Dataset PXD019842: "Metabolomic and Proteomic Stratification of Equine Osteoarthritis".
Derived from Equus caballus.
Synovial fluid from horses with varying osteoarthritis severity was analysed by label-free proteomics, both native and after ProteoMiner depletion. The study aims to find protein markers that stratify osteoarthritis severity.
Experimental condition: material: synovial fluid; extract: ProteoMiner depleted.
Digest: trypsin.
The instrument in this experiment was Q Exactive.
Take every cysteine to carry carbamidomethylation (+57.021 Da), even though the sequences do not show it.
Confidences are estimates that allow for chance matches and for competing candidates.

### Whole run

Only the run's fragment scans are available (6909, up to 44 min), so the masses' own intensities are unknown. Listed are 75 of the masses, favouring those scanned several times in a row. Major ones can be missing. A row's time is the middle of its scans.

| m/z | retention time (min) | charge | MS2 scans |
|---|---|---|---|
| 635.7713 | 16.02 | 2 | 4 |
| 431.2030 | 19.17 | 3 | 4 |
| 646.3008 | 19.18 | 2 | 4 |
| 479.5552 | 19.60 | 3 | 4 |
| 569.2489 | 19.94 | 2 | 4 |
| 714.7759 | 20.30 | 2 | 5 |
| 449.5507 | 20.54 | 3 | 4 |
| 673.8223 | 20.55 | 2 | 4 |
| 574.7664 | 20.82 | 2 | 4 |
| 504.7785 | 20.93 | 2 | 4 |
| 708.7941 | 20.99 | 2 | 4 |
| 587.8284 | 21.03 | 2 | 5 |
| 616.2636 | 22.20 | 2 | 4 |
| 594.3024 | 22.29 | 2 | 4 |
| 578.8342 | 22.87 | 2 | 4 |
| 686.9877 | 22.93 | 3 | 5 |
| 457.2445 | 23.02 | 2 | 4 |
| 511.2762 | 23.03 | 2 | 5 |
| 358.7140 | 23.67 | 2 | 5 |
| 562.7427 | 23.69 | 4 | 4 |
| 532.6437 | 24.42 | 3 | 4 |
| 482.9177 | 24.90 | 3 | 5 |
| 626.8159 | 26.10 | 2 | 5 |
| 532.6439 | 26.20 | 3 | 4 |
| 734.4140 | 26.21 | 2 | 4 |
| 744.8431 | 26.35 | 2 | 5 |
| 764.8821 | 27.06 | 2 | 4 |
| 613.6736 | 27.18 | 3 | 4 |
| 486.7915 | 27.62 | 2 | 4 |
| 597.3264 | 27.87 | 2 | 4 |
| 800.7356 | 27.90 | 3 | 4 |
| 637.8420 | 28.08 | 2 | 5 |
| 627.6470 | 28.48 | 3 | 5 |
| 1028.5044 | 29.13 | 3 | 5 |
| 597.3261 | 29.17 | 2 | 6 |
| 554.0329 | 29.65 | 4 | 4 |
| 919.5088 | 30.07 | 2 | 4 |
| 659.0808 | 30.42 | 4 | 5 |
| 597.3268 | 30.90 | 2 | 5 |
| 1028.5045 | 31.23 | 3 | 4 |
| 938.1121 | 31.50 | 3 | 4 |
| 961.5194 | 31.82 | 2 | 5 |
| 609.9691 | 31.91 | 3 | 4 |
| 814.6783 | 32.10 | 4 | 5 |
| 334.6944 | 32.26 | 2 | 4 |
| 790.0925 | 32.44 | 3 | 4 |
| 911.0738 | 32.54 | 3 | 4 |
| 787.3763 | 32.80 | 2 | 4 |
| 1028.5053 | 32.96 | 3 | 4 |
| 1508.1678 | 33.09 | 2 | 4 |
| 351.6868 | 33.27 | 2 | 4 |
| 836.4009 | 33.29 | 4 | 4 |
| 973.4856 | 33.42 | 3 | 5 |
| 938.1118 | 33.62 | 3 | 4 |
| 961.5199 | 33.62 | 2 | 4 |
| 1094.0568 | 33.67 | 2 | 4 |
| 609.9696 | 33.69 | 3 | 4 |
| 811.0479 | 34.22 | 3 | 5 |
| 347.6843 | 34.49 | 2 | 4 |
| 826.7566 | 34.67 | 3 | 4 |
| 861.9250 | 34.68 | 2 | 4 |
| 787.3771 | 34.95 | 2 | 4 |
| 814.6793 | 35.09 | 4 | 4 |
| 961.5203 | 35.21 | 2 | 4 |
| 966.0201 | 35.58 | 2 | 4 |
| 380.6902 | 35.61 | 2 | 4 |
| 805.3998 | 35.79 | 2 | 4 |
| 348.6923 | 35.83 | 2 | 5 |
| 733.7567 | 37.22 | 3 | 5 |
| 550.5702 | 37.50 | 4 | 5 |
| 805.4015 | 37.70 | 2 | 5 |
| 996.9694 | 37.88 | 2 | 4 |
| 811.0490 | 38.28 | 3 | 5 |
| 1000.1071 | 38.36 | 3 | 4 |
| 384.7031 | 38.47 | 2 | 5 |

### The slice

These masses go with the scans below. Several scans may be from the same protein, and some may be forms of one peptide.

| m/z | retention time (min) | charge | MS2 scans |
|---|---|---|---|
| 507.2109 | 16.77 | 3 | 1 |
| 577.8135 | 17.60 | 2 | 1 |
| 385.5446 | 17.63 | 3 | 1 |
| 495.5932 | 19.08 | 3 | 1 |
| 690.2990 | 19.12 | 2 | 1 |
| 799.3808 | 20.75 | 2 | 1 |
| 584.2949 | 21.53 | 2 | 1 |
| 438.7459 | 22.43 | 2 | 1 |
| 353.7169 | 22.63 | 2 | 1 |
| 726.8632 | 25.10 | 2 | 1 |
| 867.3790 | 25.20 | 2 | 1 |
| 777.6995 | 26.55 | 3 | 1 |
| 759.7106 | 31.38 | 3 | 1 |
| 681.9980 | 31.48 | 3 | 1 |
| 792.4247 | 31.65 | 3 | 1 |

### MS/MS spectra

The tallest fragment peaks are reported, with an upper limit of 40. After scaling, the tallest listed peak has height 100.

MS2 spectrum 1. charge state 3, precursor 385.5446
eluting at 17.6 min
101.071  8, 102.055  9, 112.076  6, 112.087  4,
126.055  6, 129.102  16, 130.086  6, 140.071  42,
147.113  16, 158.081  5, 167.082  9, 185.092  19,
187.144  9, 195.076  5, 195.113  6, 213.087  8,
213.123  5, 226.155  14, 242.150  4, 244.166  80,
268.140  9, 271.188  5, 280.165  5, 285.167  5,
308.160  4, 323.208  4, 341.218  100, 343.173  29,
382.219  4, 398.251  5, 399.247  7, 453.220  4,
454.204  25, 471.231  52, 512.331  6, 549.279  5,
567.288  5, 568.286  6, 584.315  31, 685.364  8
First choice: ETLQRADPPK
Match probability: 0.90
From: Ig-like domain-containing protein (A0A3Q2HJE2)
Peak identities:
- 147.113: y1
- 244.166: y2
- 341.218: y3
- 129.102: y1-H2O
- 130.086: y1-NH3
- 226.155: y2-H2O
- 323.208: y3-H2O
- 213.087: b2-H2O
- 102.055: a1
- 343.173: int. RAD
- 398.251: int. LQR
- 471.231: int. QRAD
- 101.071: Imm-Q
- 112.087: Imm-R-NH3

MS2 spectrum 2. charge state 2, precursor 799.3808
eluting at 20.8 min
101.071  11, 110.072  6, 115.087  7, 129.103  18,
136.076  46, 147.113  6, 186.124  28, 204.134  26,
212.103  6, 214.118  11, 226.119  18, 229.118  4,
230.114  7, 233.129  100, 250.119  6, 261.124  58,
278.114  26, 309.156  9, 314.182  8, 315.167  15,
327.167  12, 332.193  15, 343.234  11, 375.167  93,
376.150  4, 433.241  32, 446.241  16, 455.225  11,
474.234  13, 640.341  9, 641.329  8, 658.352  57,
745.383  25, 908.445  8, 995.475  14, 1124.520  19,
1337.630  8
First choice: PYNVESYSPQTQGK
Match probability: 0.99
From: Complement component C8 beta chain (C8B, A0A3Q2LBD1)
Peak identities:
- 147.113: y1
- 204.134: y2
- 332.193: y3
- 433.241: y4
- 658.352: y6
- 745.383: y7
- 908.445: y8
- 995.475: y9
- 1124.520: y10
- 1337.630: y12
- 261.124: b2
- 375.167: b3
- 474.234: b4
- 129.103: y1-H2O
- 186.124: y2-H2O
- 314.182: y3-H2O
- 315.167: y3-NH3
- 640.341: y6-H2O
- 641.329: y6-NH3
- 233.129: a2
- 446.241: a4
- 212.103: int. QT-H2O
- 214.118: int. NV
- 226.119: int. PQ
- 229.118: int. VE
- 230.114: int. QT
- 250.119: int. YN-CO
- 278.114: int. YN
- 309.156: int. PQT-H2O
- 327.167: int. PQT
- 455.225: int. PQTQ
- 101.071: Imm-Q
- 136.076: Imm-Y

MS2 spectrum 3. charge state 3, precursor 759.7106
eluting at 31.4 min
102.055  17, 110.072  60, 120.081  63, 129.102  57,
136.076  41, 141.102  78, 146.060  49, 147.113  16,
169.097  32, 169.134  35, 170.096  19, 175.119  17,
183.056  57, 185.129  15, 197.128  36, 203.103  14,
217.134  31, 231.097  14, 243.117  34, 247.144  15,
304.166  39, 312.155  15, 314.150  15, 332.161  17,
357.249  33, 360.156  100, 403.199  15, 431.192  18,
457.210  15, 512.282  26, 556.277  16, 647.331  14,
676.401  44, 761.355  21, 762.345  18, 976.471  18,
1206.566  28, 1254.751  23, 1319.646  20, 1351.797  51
First choice: W(+31.99)LAPFDPVLTETDTFHLDK
Match probability: 0.90
From: Serpin family A member 10 (SERPINA10, A0A5F5Q4D2)
Peak identities:
- 147.113: y1
- 512.282: y4
- 976.471: y8
- 1206.566: y10
- 1319.646: y11
- 332.161: b2
- 403.199: b3
- 762.345: b6
- 129.102: y1-H2O
- 314.150: b2-H2O
- 304.166: a2
- 312.155: int. DPV
- 360.156: int. PFD
- 431.192: int. APFD
- 457.210: int. PFDP
- 556.277: int. PFDPV
- 102.055: Imm-E
- 110.072: Imm-H
- 120.081: Imm-F

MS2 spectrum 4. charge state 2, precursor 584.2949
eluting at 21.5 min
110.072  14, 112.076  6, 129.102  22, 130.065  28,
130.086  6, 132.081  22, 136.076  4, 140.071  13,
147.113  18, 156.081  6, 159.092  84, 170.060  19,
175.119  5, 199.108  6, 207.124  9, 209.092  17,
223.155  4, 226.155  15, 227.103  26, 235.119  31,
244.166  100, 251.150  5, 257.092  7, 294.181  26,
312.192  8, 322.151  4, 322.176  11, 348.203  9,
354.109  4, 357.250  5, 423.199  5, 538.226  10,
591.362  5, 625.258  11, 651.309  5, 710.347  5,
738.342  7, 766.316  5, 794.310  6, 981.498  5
First choice: WSDTSPHIPK
Match probability: 0.99
From: Plasminogen (PLG, A0A9L0SQ87)
Peak identities:
- 147.113: y1
- 244.166: y2
- 357.250: y3
- 591.362: y5
- 981.498: y9
- 129.102: y1-H2O
- 130.086: y1-NH3
- 226.155: y2-H2O
- 322.151: int. SPH
- 348.203: int. PHI
- 423.199: int. TSPH
- 110.072: Imm-H
- 159.092: Imm-W

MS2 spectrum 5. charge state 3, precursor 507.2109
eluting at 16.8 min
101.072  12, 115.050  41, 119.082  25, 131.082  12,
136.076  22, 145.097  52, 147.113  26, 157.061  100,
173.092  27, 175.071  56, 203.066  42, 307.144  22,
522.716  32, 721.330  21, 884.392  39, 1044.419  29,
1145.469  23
First choice: SDTATCYERECK
Match probability: 0.99
From: Complement factor H (CFH, F7E3H8)
Peak identities:
- 147.113: y1
- 307.144: y2
- 721.330: y5
- 884.392: y6
- 1044.419: y7
- 522.716: y7++
- 1145.469: y8
- 203.066: b2
- 175.071: a2
- 145.097: int. TA-CO
- 173.092: int. TA
- 136.076: Imm-Y

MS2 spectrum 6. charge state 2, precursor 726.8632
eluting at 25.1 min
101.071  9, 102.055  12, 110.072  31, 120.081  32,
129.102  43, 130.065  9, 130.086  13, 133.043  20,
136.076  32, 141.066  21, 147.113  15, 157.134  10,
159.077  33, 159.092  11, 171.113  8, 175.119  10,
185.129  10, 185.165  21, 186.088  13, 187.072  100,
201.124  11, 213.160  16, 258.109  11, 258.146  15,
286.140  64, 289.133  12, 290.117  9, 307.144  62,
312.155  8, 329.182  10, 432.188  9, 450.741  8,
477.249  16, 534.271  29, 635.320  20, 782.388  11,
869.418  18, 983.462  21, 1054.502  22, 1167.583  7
First choice: GEVLANSFTGGICK
Match probability: 0.99
From: Complement component C6 (C6, A0A5F5PZ48)
Peak identities:
- 147.113: y1
- 307.144: y2
- 477.249: y4
- 534.271: y5
- 635.320: y6
- 782.388: y7
- 869.418: y8
- 983.462: y9
- 1054.502: y10
- 1167.583: y11
- 187.072: b2
- 286.140: b3
- 129.102: y1-H2O
- 130.086: y1-NH3
- 289.133: y2-H2O
- 290.117: y2-NH3
- 159.077: a2
- 258.146: a3
- 157.134: int. LA-CO
- 171.113: int. GI
- 185.129: int. LA
- 185.165: int. VL-CO
- 186.088: int. AN
- 213.160: int. VL
- 329.182: int. TGGI
- 102.055: Imm-E
- 120.081: Imm-F
- 133.043: Imm-C(cam)

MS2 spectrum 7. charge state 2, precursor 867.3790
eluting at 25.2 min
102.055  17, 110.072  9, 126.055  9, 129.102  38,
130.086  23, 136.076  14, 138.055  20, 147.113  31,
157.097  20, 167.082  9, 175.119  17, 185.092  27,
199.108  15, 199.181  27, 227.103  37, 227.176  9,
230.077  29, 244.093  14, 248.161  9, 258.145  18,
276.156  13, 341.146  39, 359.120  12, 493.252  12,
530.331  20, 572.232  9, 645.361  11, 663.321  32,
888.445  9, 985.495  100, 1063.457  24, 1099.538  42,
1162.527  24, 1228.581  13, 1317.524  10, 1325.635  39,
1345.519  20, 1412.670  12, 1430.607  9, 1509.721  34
First choice: DNENVVGEYSSELEK with a sodium ion in place of a proton (+21.982 Da) (unlocalised)
Match probability: 0.90
From: Fibrinogen beta chain (FGB, F6PH38)
Peak identities:
- 147.113: y1
- 276.156: y2
- 1063.457: y9
- 1162.527: y10
- 230.077: b2
- 359.120: b3
- 572.232: b5
- 1345.519: b12
- 129.102: y1-H2O
- 130.086: y1-NH3
- 258.145: y2-H2O
- 1317.524: a12
- 102.055: Imm-E
- 136.076: Imm-Y

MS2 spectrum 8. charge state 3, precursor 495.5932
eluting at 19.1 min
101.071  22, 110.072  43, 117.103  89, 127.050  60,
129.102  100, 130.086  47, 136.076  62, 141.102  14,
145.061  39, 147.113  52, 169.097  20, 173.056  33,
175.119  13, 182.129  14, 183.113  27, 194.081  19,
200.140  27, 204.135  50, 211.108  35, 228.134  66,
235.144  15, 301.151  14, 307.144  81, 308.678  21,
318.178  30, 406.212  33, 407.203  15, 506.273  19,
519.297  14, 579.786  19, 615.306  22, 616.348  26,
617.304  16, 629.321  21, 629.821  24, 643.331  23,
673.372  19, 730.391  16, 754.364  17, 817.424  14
First choice: VQVYSRHPAENGK
Match probability: 0.99
From: Beta-2-microglobulin (B2M, P30441)
Peak identities:
- 147.113: y1
- 204.135: y2
- 318.178: y3
- 615.306: y6
- 579.786: y10++
- 629.321: y11++
- 228.134: b2
- 129.102: y1-H2O
- 130.086: y1-NH3
- 301.151: y3-NH3
- 211.108: b2-NH3
- 200.140: a2
- 407.203: int. YSR
- 506.273: int. VYSR
- 101.071: Imm-Q
- 110.072: Imm-H
- 136.076: Imm-Y
- 629.821: y11++ iso1

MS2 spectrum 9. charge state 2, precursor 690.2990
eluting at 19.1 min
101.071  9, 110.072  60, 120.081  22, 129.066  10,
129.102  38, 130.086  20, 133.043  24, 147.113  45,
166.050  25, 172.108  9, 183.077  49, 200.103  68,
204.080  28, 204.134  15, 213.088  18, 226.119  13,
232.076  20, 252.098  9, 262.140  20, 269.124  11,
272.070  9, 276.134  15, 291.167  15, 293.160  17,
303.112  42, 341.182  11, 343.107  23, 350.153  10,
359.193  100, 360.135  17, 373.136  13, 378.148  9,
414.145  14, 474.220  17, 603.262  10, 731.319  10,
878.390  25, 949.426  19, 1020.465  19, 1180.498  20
First choice: AQCAAFQEDPDK
Match probability: 0.99
From: Albumin (ALB, P35747)
Peak identities:
- 147.113: y1
- 262.140: y2
- 359.193: y3
- 474.220: y4
- 603.262: y5
- 731.319: y6
- 878.390: y7
- 949.426: y8
- 1020.465: y9
- 1180.498: y10
- 200.103: b2
- 360.135: b3
- 129.102: y1-H2O
- 130.086: y1-NH3
- 341.182: y3-H2O
- 183.077: b2-NH3
- 343.107: b3-NH3
- 414.145: b4-NH3
- 172.108: a2
- 204.080: int. CA-CO
- 213.088: int. DP
- 232.076: int. CA
- 276.134: int. FQ
- 303.112: int. CAA
- 373.136: int. QED
- 101.071: Imm-Q
- 120.081: Imm-F
- 133.043: Imm-C(cam)

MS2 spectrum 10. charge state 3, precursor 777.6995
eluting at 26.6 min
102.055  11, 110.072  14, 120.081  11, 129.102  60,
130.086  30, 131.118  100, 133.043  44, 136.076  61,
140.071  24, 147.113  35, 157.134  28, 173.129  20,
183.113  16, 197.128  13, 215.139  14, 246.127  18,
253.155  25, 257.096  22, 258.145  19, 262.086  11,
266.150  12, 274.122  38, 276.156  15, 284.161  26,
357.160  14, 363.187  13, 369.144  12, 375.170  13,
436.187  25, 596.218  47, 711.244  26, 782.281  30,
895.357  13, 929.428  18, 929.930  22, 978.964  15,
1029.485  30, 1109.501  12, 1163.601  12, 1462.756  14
First choice: LCTVATLRATYGELADCCEK
Match probability: 0.99
From: Albumin (ALB, P35747)
Peak identities:
- 147.113: y1
- 276.156: y2
- 436.187: y3
- 596.218: y4
- 711.244: y5
- 782.281: y6
- 929.428: y16++
- 978.964: y17++
- 1029.485: y18++
- 1109.501: y19++
- 274.122: b2
- 375.170: b3
- 129.102: y1-H2O
- 130.086: y1-NH3
- 258.145: y2-H2O
- 357.160: b3-H2O
- 246.127: a2
- 197.128: int. TL-H2O
- 215.139: int. TL
- 262.086: int. CT
- 102.055: Imm-E
- 133.043: Imm-C(cam)
- 136.076: Imm-Y
- 929.930: y16++ iso1

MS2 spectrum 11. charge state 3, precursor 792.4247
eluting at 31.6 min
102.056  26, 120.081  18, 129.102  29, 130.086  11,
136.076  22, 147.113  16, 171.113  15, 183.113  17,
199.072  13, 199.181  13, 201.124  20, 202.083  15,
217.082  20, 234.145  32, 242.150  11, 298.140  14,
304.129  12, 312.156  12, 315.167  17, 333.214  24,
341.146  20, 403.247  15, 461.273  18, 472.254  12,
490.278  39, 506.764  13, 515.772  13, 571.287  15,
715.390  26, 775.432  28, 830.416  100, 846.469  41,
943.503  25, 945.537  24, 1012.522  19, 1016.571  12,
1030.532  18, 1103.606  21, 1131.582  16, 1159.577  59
First choice: RVFSPGADLSELSAVASNLQVSK
Match probability: 0.99
From: Serpin family A member 10 (SERPINA10, A0A5F5Q4D2)
Peak identities:
- 147.113: y1
- 234.145: y2
- 333.214: y3
- 461.273: y4
- 775.432: y7
- 846.469: y8
- 945.537: y9
- 1016.571: y10
- 1103.606: y11
- 403.247: b3
- 490.278: b4
- 715.390: b7
- 830.416: b8
- 943.503: b9
- 472.254: b9++
- 1030.532: b10
- 515.772: b10++
- 1159.577: b11
- 129.102: y1-H2O
- 130.086: y1-NH3
- 120.081: b2-NH3++
- 1012.522: b10-H2O
- 506.764: b10-H2O++
- 571.287: b11-H2O++
- 1131.582: a11
- 171.113: int. AV
- 183.113: int. LS-H2O
- 199.072: int. SE-H2O
- 201.124: int. LS
- 202.083: int. SN
- 217.082: int. SE
- 242.150: int. LQ
- 315.167: int. SNL
- 341.146: int. PGAD
- 102.056: Imm-E

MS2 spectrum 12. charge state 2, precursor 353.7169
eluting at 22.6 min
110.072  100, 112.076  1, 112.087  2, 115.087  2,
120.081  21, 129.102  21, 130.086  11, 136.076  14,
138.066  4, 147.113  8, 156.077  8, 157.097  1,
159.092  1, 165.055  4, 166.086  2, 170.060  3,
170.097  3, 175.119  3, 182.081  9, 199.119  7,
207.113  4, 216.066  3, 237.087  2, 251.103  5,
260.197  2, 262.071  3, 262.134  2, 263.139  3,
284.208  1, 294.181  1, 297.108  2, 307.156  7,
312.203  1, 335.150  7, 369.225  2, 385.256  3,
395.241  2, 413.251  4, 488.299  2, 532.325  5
First choice: KGGIGFK
Match probability: 0.85
Could also be: something unlisted (0.15)
From: non-specific serine/threonine protein kinase (AATK, A0A9L0RLN2)
Peak identities:
- 147.113: y1
- 294.181: y2
- 413.251: b5
- 129.102: y1-H2O
- 130.086: y1-NH3
- 395.241: b5-H2O
- 385.256: a5
- 120.081: Imm-F

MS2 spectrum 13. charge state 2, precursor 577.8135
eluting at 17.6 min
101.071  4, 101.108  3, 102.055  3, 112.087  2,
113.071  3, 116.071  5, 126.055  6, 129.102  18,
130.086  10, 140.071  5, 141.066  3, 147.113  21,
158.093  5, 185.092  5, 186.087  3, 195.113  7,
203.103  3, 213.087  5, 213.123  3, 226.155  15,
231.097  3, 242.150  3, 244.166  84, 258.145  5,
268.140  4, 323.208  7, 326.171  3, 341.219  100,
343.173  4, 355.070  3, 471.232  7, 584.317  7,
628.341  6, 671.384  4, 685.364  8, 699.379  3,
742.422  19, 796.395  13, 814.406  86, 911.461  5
The same neutral mass as scan 1, in a different charge state and at about the same time. The peaks in common include scan 1's y1, y2 and y3.
First choice: ETLQRADPPK
Match probability: 0.99
From: Ig-like domain-containing protein (A0A3Q2HJE2)
Peak identities:
- 147.113: y1
- 244.166: y2
- 341.219: y3
- 231.097: b2
- 628.341: b5
- 699.379: b6
- 814.406: b7
- 911.461: b8
- 129.102: y1-H2O
- 130.086: y1-NH3
- 226.155: y2-H2O
- 323.208: y3-H2O
- 213.087: b2-H2O
- 326.171: b3-H2O
- 796.395: b7-H2O
- 102.055: a1
- 203.103: a2
- 671.384: a6
- 195.113: int. PP
- 242.150: int. LQ
- 343.173: int. RAD
- 471.232: int. QRAD
- 101.071: Imm-Q
- 101.108: Imm-K
- 112.087: Imm-R-NH3

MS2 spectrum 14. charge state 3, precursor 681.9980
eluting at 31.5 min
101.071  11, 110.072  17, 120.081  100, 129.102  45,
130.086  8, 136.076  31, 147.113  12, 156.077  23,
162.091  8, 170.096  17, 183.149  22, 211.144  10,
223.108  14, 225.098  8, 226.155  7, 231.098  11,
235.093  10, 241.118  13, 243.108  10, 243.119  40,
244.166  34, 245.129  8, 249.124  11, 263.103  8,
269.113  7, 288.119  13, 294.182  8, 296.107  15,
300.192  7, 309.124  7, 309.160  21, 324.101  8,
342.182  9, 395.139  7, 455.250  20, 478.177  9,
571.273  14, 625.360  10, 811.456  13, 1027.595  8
First choice: CYATVFDQFTPLVEEPK
Match probability: 0.90
From: a variant or close relative of Albumin (ALB, P35747)
Peak identities:
- 147.113: y1
- 244.166: y2
- 811.456: y7
- 324.101: b2
- 395.139: b3
- 129.102: y1-H2O
- 130.086: y1-NH3
- 226.155: y2-H2O
- 243.119: y4-NH3++
- 478.177: b4-H2O
- 296.107: a2
- 183.149: int. PL-CO
- 211.144: int. PL
- 249.124: int. FT
- 263.103: int. FD
- 101.071: Imm-Q
- 120.081: Imm-F
- 136.076: Imm-Y

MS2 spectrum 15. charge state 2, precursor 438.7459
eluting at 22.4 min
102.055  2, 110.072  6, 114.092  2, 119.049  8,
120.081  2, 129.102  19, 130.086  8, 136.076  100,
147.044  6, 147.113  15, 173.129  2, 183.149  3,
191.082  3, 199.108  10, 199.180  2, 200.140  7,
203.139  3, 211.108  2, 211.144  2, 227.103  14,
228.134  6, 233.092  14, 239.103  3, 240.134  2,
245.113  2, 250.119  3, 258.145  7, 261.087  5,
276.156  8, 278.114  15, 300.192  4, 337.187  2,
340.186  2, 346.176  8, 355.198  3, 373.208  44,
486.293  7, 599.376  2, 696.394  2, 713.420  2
First choice: YNILPEK
Match probability: 0.50
Could also be: YNLLPEK (0.50)
The I/L forms fit the peaks equally well.
From: Alpha-2-macroglobulin (A2M, F6RI47)
Peak identities for the first candidate:
- 147.113: y1
- 276.156: y2
- 373.208: y3
- 486.293: y4
- 599.376: y5
- 300.192: y5++
- 713.420: y6
- 278.114: b2
- 129.102: y1-H2O
- 130.086: y1-NH3
- 258.145: y2-H2O
- 355.198: y3-H2O
- 696.394: y6-NH3
- 261.087: b2-NH3
- 250.119: a2
- 183.149: int. LP-CO
- 199.108: int. PE-CO
- 200.140: int. NI-CO
- 211.144: int. LP
- 227.103: int. PE
- 228.134: int. NI
- 340.186: int. LPE
- 102.055: Imm-E
- 136.076: Imm-Y

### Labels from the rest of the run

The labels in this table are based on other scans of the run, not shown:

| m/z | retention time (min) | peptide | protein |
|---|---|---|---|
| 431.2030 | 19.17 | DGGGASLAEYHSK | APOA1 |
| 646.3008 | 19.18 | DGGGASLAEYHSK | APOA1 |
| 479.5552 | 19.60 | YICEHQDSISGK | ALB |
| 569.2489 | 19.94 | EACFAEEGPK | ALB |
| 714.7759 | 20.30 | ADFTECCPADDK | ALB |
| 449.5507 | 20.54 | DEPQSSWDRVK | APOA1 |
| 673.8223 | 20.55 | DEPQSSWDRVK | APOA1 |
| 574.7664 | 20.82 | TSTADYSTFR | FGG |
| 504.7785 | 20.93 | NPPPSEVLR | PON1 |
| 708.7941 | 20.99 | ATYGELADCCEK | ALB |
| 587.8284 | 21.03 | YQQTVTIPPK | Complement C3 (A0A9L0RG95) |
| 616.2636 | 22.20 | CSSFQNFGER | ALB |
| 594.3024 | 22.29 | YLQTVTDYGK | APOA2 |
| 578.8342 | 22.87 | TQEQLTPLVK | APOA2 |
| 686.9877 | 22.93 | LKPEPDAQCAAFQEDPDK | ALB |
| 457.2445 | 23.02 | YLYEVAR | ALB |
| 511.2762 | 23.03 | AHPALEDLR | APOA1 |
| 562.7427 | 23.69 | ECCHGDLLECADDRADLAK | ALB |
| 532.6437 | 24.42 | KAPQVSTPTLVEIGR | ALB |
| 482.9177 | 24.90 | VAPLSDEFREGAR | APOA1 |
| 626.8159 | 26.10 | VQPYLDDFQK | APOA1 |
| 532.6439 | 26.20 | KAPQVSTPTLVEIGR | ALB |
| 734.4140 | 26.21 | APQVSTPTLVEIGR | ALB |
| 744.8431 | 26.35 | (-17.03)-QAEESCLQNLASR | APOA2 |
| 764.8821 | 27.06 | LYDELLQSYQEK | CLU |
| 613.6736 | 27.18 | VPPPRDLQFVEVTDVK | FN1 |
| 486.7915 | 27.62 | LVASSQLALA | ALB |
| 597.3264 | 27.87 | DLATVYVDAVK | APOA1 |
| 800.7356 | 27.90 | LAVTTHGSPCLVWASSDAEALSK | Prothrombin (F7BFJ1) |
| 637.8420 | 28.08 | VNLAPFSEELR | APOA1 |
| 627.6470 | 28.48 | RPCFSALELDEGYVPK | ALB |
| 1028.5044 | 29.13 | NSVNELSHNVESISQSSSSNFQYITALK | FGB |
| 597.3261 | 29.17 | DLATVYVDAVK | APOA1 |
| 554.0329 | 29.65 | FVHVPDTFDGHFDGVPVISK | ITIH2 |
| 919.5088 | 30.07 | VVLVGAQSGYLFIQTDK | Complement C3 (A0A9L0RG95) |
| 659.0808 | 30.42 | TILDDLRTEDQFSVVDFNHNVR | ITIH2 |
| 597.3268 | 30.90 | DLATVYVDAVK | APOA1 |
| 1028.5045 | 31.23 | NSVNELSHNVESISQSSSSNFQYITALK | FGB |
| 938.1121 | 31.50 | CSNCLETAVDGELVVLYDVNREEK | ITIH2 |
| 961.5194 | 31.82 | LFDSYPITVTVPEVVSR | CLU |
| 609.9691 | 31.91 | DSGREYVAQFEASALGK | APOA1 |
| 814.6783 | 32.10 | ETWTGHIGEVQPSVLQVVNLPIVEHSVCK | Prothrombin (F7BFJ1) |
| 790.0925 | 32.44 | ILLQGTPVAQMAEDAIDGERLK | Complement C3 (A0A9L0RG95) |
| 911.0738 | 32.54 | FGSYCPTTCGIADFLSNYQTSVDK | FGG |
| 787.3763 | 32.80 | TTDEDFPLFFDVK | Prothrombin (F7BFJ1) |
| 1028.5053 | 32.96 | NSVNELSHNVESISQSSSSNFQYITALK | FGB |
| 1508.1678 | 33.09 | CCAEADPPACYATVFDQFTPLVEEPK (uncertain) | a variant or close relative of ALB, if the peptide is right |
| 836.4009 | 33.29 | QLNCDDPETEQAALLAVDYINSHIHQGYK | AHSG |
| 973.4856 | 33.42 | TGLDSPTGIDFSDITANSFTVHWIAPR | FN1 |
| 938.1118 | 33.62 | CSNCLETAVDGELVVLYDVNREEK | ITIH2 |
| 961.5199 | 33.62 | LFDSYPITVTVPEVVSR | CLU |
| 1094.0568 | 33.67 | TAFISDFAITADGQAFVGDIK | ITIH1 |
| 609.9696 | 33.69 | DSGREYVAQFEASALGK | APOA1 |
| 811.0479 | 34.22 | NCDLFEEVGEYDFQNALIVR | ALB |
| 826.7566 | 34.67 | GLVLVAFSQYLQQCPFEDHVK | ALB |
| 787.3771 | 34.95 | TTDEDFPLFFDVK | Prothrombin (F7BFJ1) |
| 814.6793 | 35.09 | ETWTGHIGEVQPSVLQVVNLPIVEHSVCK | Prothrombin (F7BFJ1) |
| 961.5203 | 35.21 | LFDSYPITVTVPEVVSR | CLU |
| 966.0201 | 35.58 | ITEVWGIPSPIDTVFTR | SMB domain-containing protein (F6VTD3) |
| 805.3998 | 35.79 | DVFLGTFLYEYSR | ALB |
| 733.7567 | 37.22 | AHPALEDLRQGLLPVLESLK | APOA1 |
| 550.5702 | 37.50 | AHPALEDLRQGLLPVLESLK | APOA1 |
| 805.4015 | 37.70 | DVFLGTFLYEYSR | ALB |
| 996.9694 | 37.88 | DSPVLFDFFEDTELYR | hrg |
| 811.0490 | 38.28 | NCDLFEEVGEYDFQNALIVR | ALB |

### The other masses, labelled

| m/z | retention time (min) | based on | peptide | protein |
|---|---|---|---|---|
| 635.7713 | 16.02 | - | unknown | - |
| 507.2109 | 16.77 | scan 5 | SDTATCYERECK | CFH |
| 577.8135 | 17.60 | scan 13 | ETLQRADPPK | Ig-like domain-containing protein (A0A3Q2HJE2) |
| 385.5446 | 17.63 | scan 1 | ETLQRADPPK | Ig-like domain-containing protein (A0A3Q2HJE2) |
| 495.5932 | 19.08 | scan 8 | VQVYSRHPAENGK | B2M |
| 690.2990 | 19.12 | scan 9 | AQCAAFQEDPDK | ALB |
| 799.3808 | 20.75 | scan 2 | PYNVESYSPQTQGK | C8B |
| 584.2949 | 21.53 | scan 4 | WSDTSPHIPK | PLG |
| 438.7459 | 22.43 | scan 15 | YNILPEK (I or L uncertain) | A2M |
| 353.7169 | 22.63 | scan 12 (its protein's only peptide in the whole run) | KGGIGFK | AATK (rests on one peptide) |
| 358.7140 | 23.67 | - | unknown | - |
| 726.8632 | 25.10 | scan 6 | GEVLANSFTGGICK | Complement component C6 (A0A5F5PZ48) |
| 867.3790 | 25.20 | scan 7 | DNENVVGEYSSELEK + a sodium ion in place of a proton (+21.982 Da) (site open) | FGB |
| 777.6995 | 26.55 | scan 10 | LCTVATLRATYGELADCCEK | ALB |
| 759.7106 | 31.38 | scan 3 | W(+31.99)LAPFDPVLTETDTFHLDK | SERPINA10 |
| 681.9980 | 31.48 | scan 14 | CYATVFDQFTPLVEEPK | a variant or close relative of ALB |
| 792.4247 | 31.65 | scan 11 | RVFSPGADLSELSAVASNLQVSK | SERPINA10 |
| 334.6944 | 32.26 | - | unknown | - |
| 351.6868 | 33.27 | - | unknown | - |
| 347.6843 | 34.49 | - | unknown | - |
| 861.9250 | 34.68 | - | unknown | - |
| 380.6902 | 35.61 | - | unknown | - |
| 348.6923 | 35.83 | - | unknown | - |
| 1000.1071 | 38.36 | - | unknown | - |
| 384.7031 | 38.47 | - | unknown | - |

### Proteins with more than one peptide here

- Scans 3 and 11: 2 peptides of Serpin family A member 10 (SERPINA10, A0A5F5Q4D2). These scans cover residues 274-292 and 391-413 of its 476 residues.
- Scans 9, 10 and 14: 3 peptides of Albumin (ALB, P35747) or of its close relatives.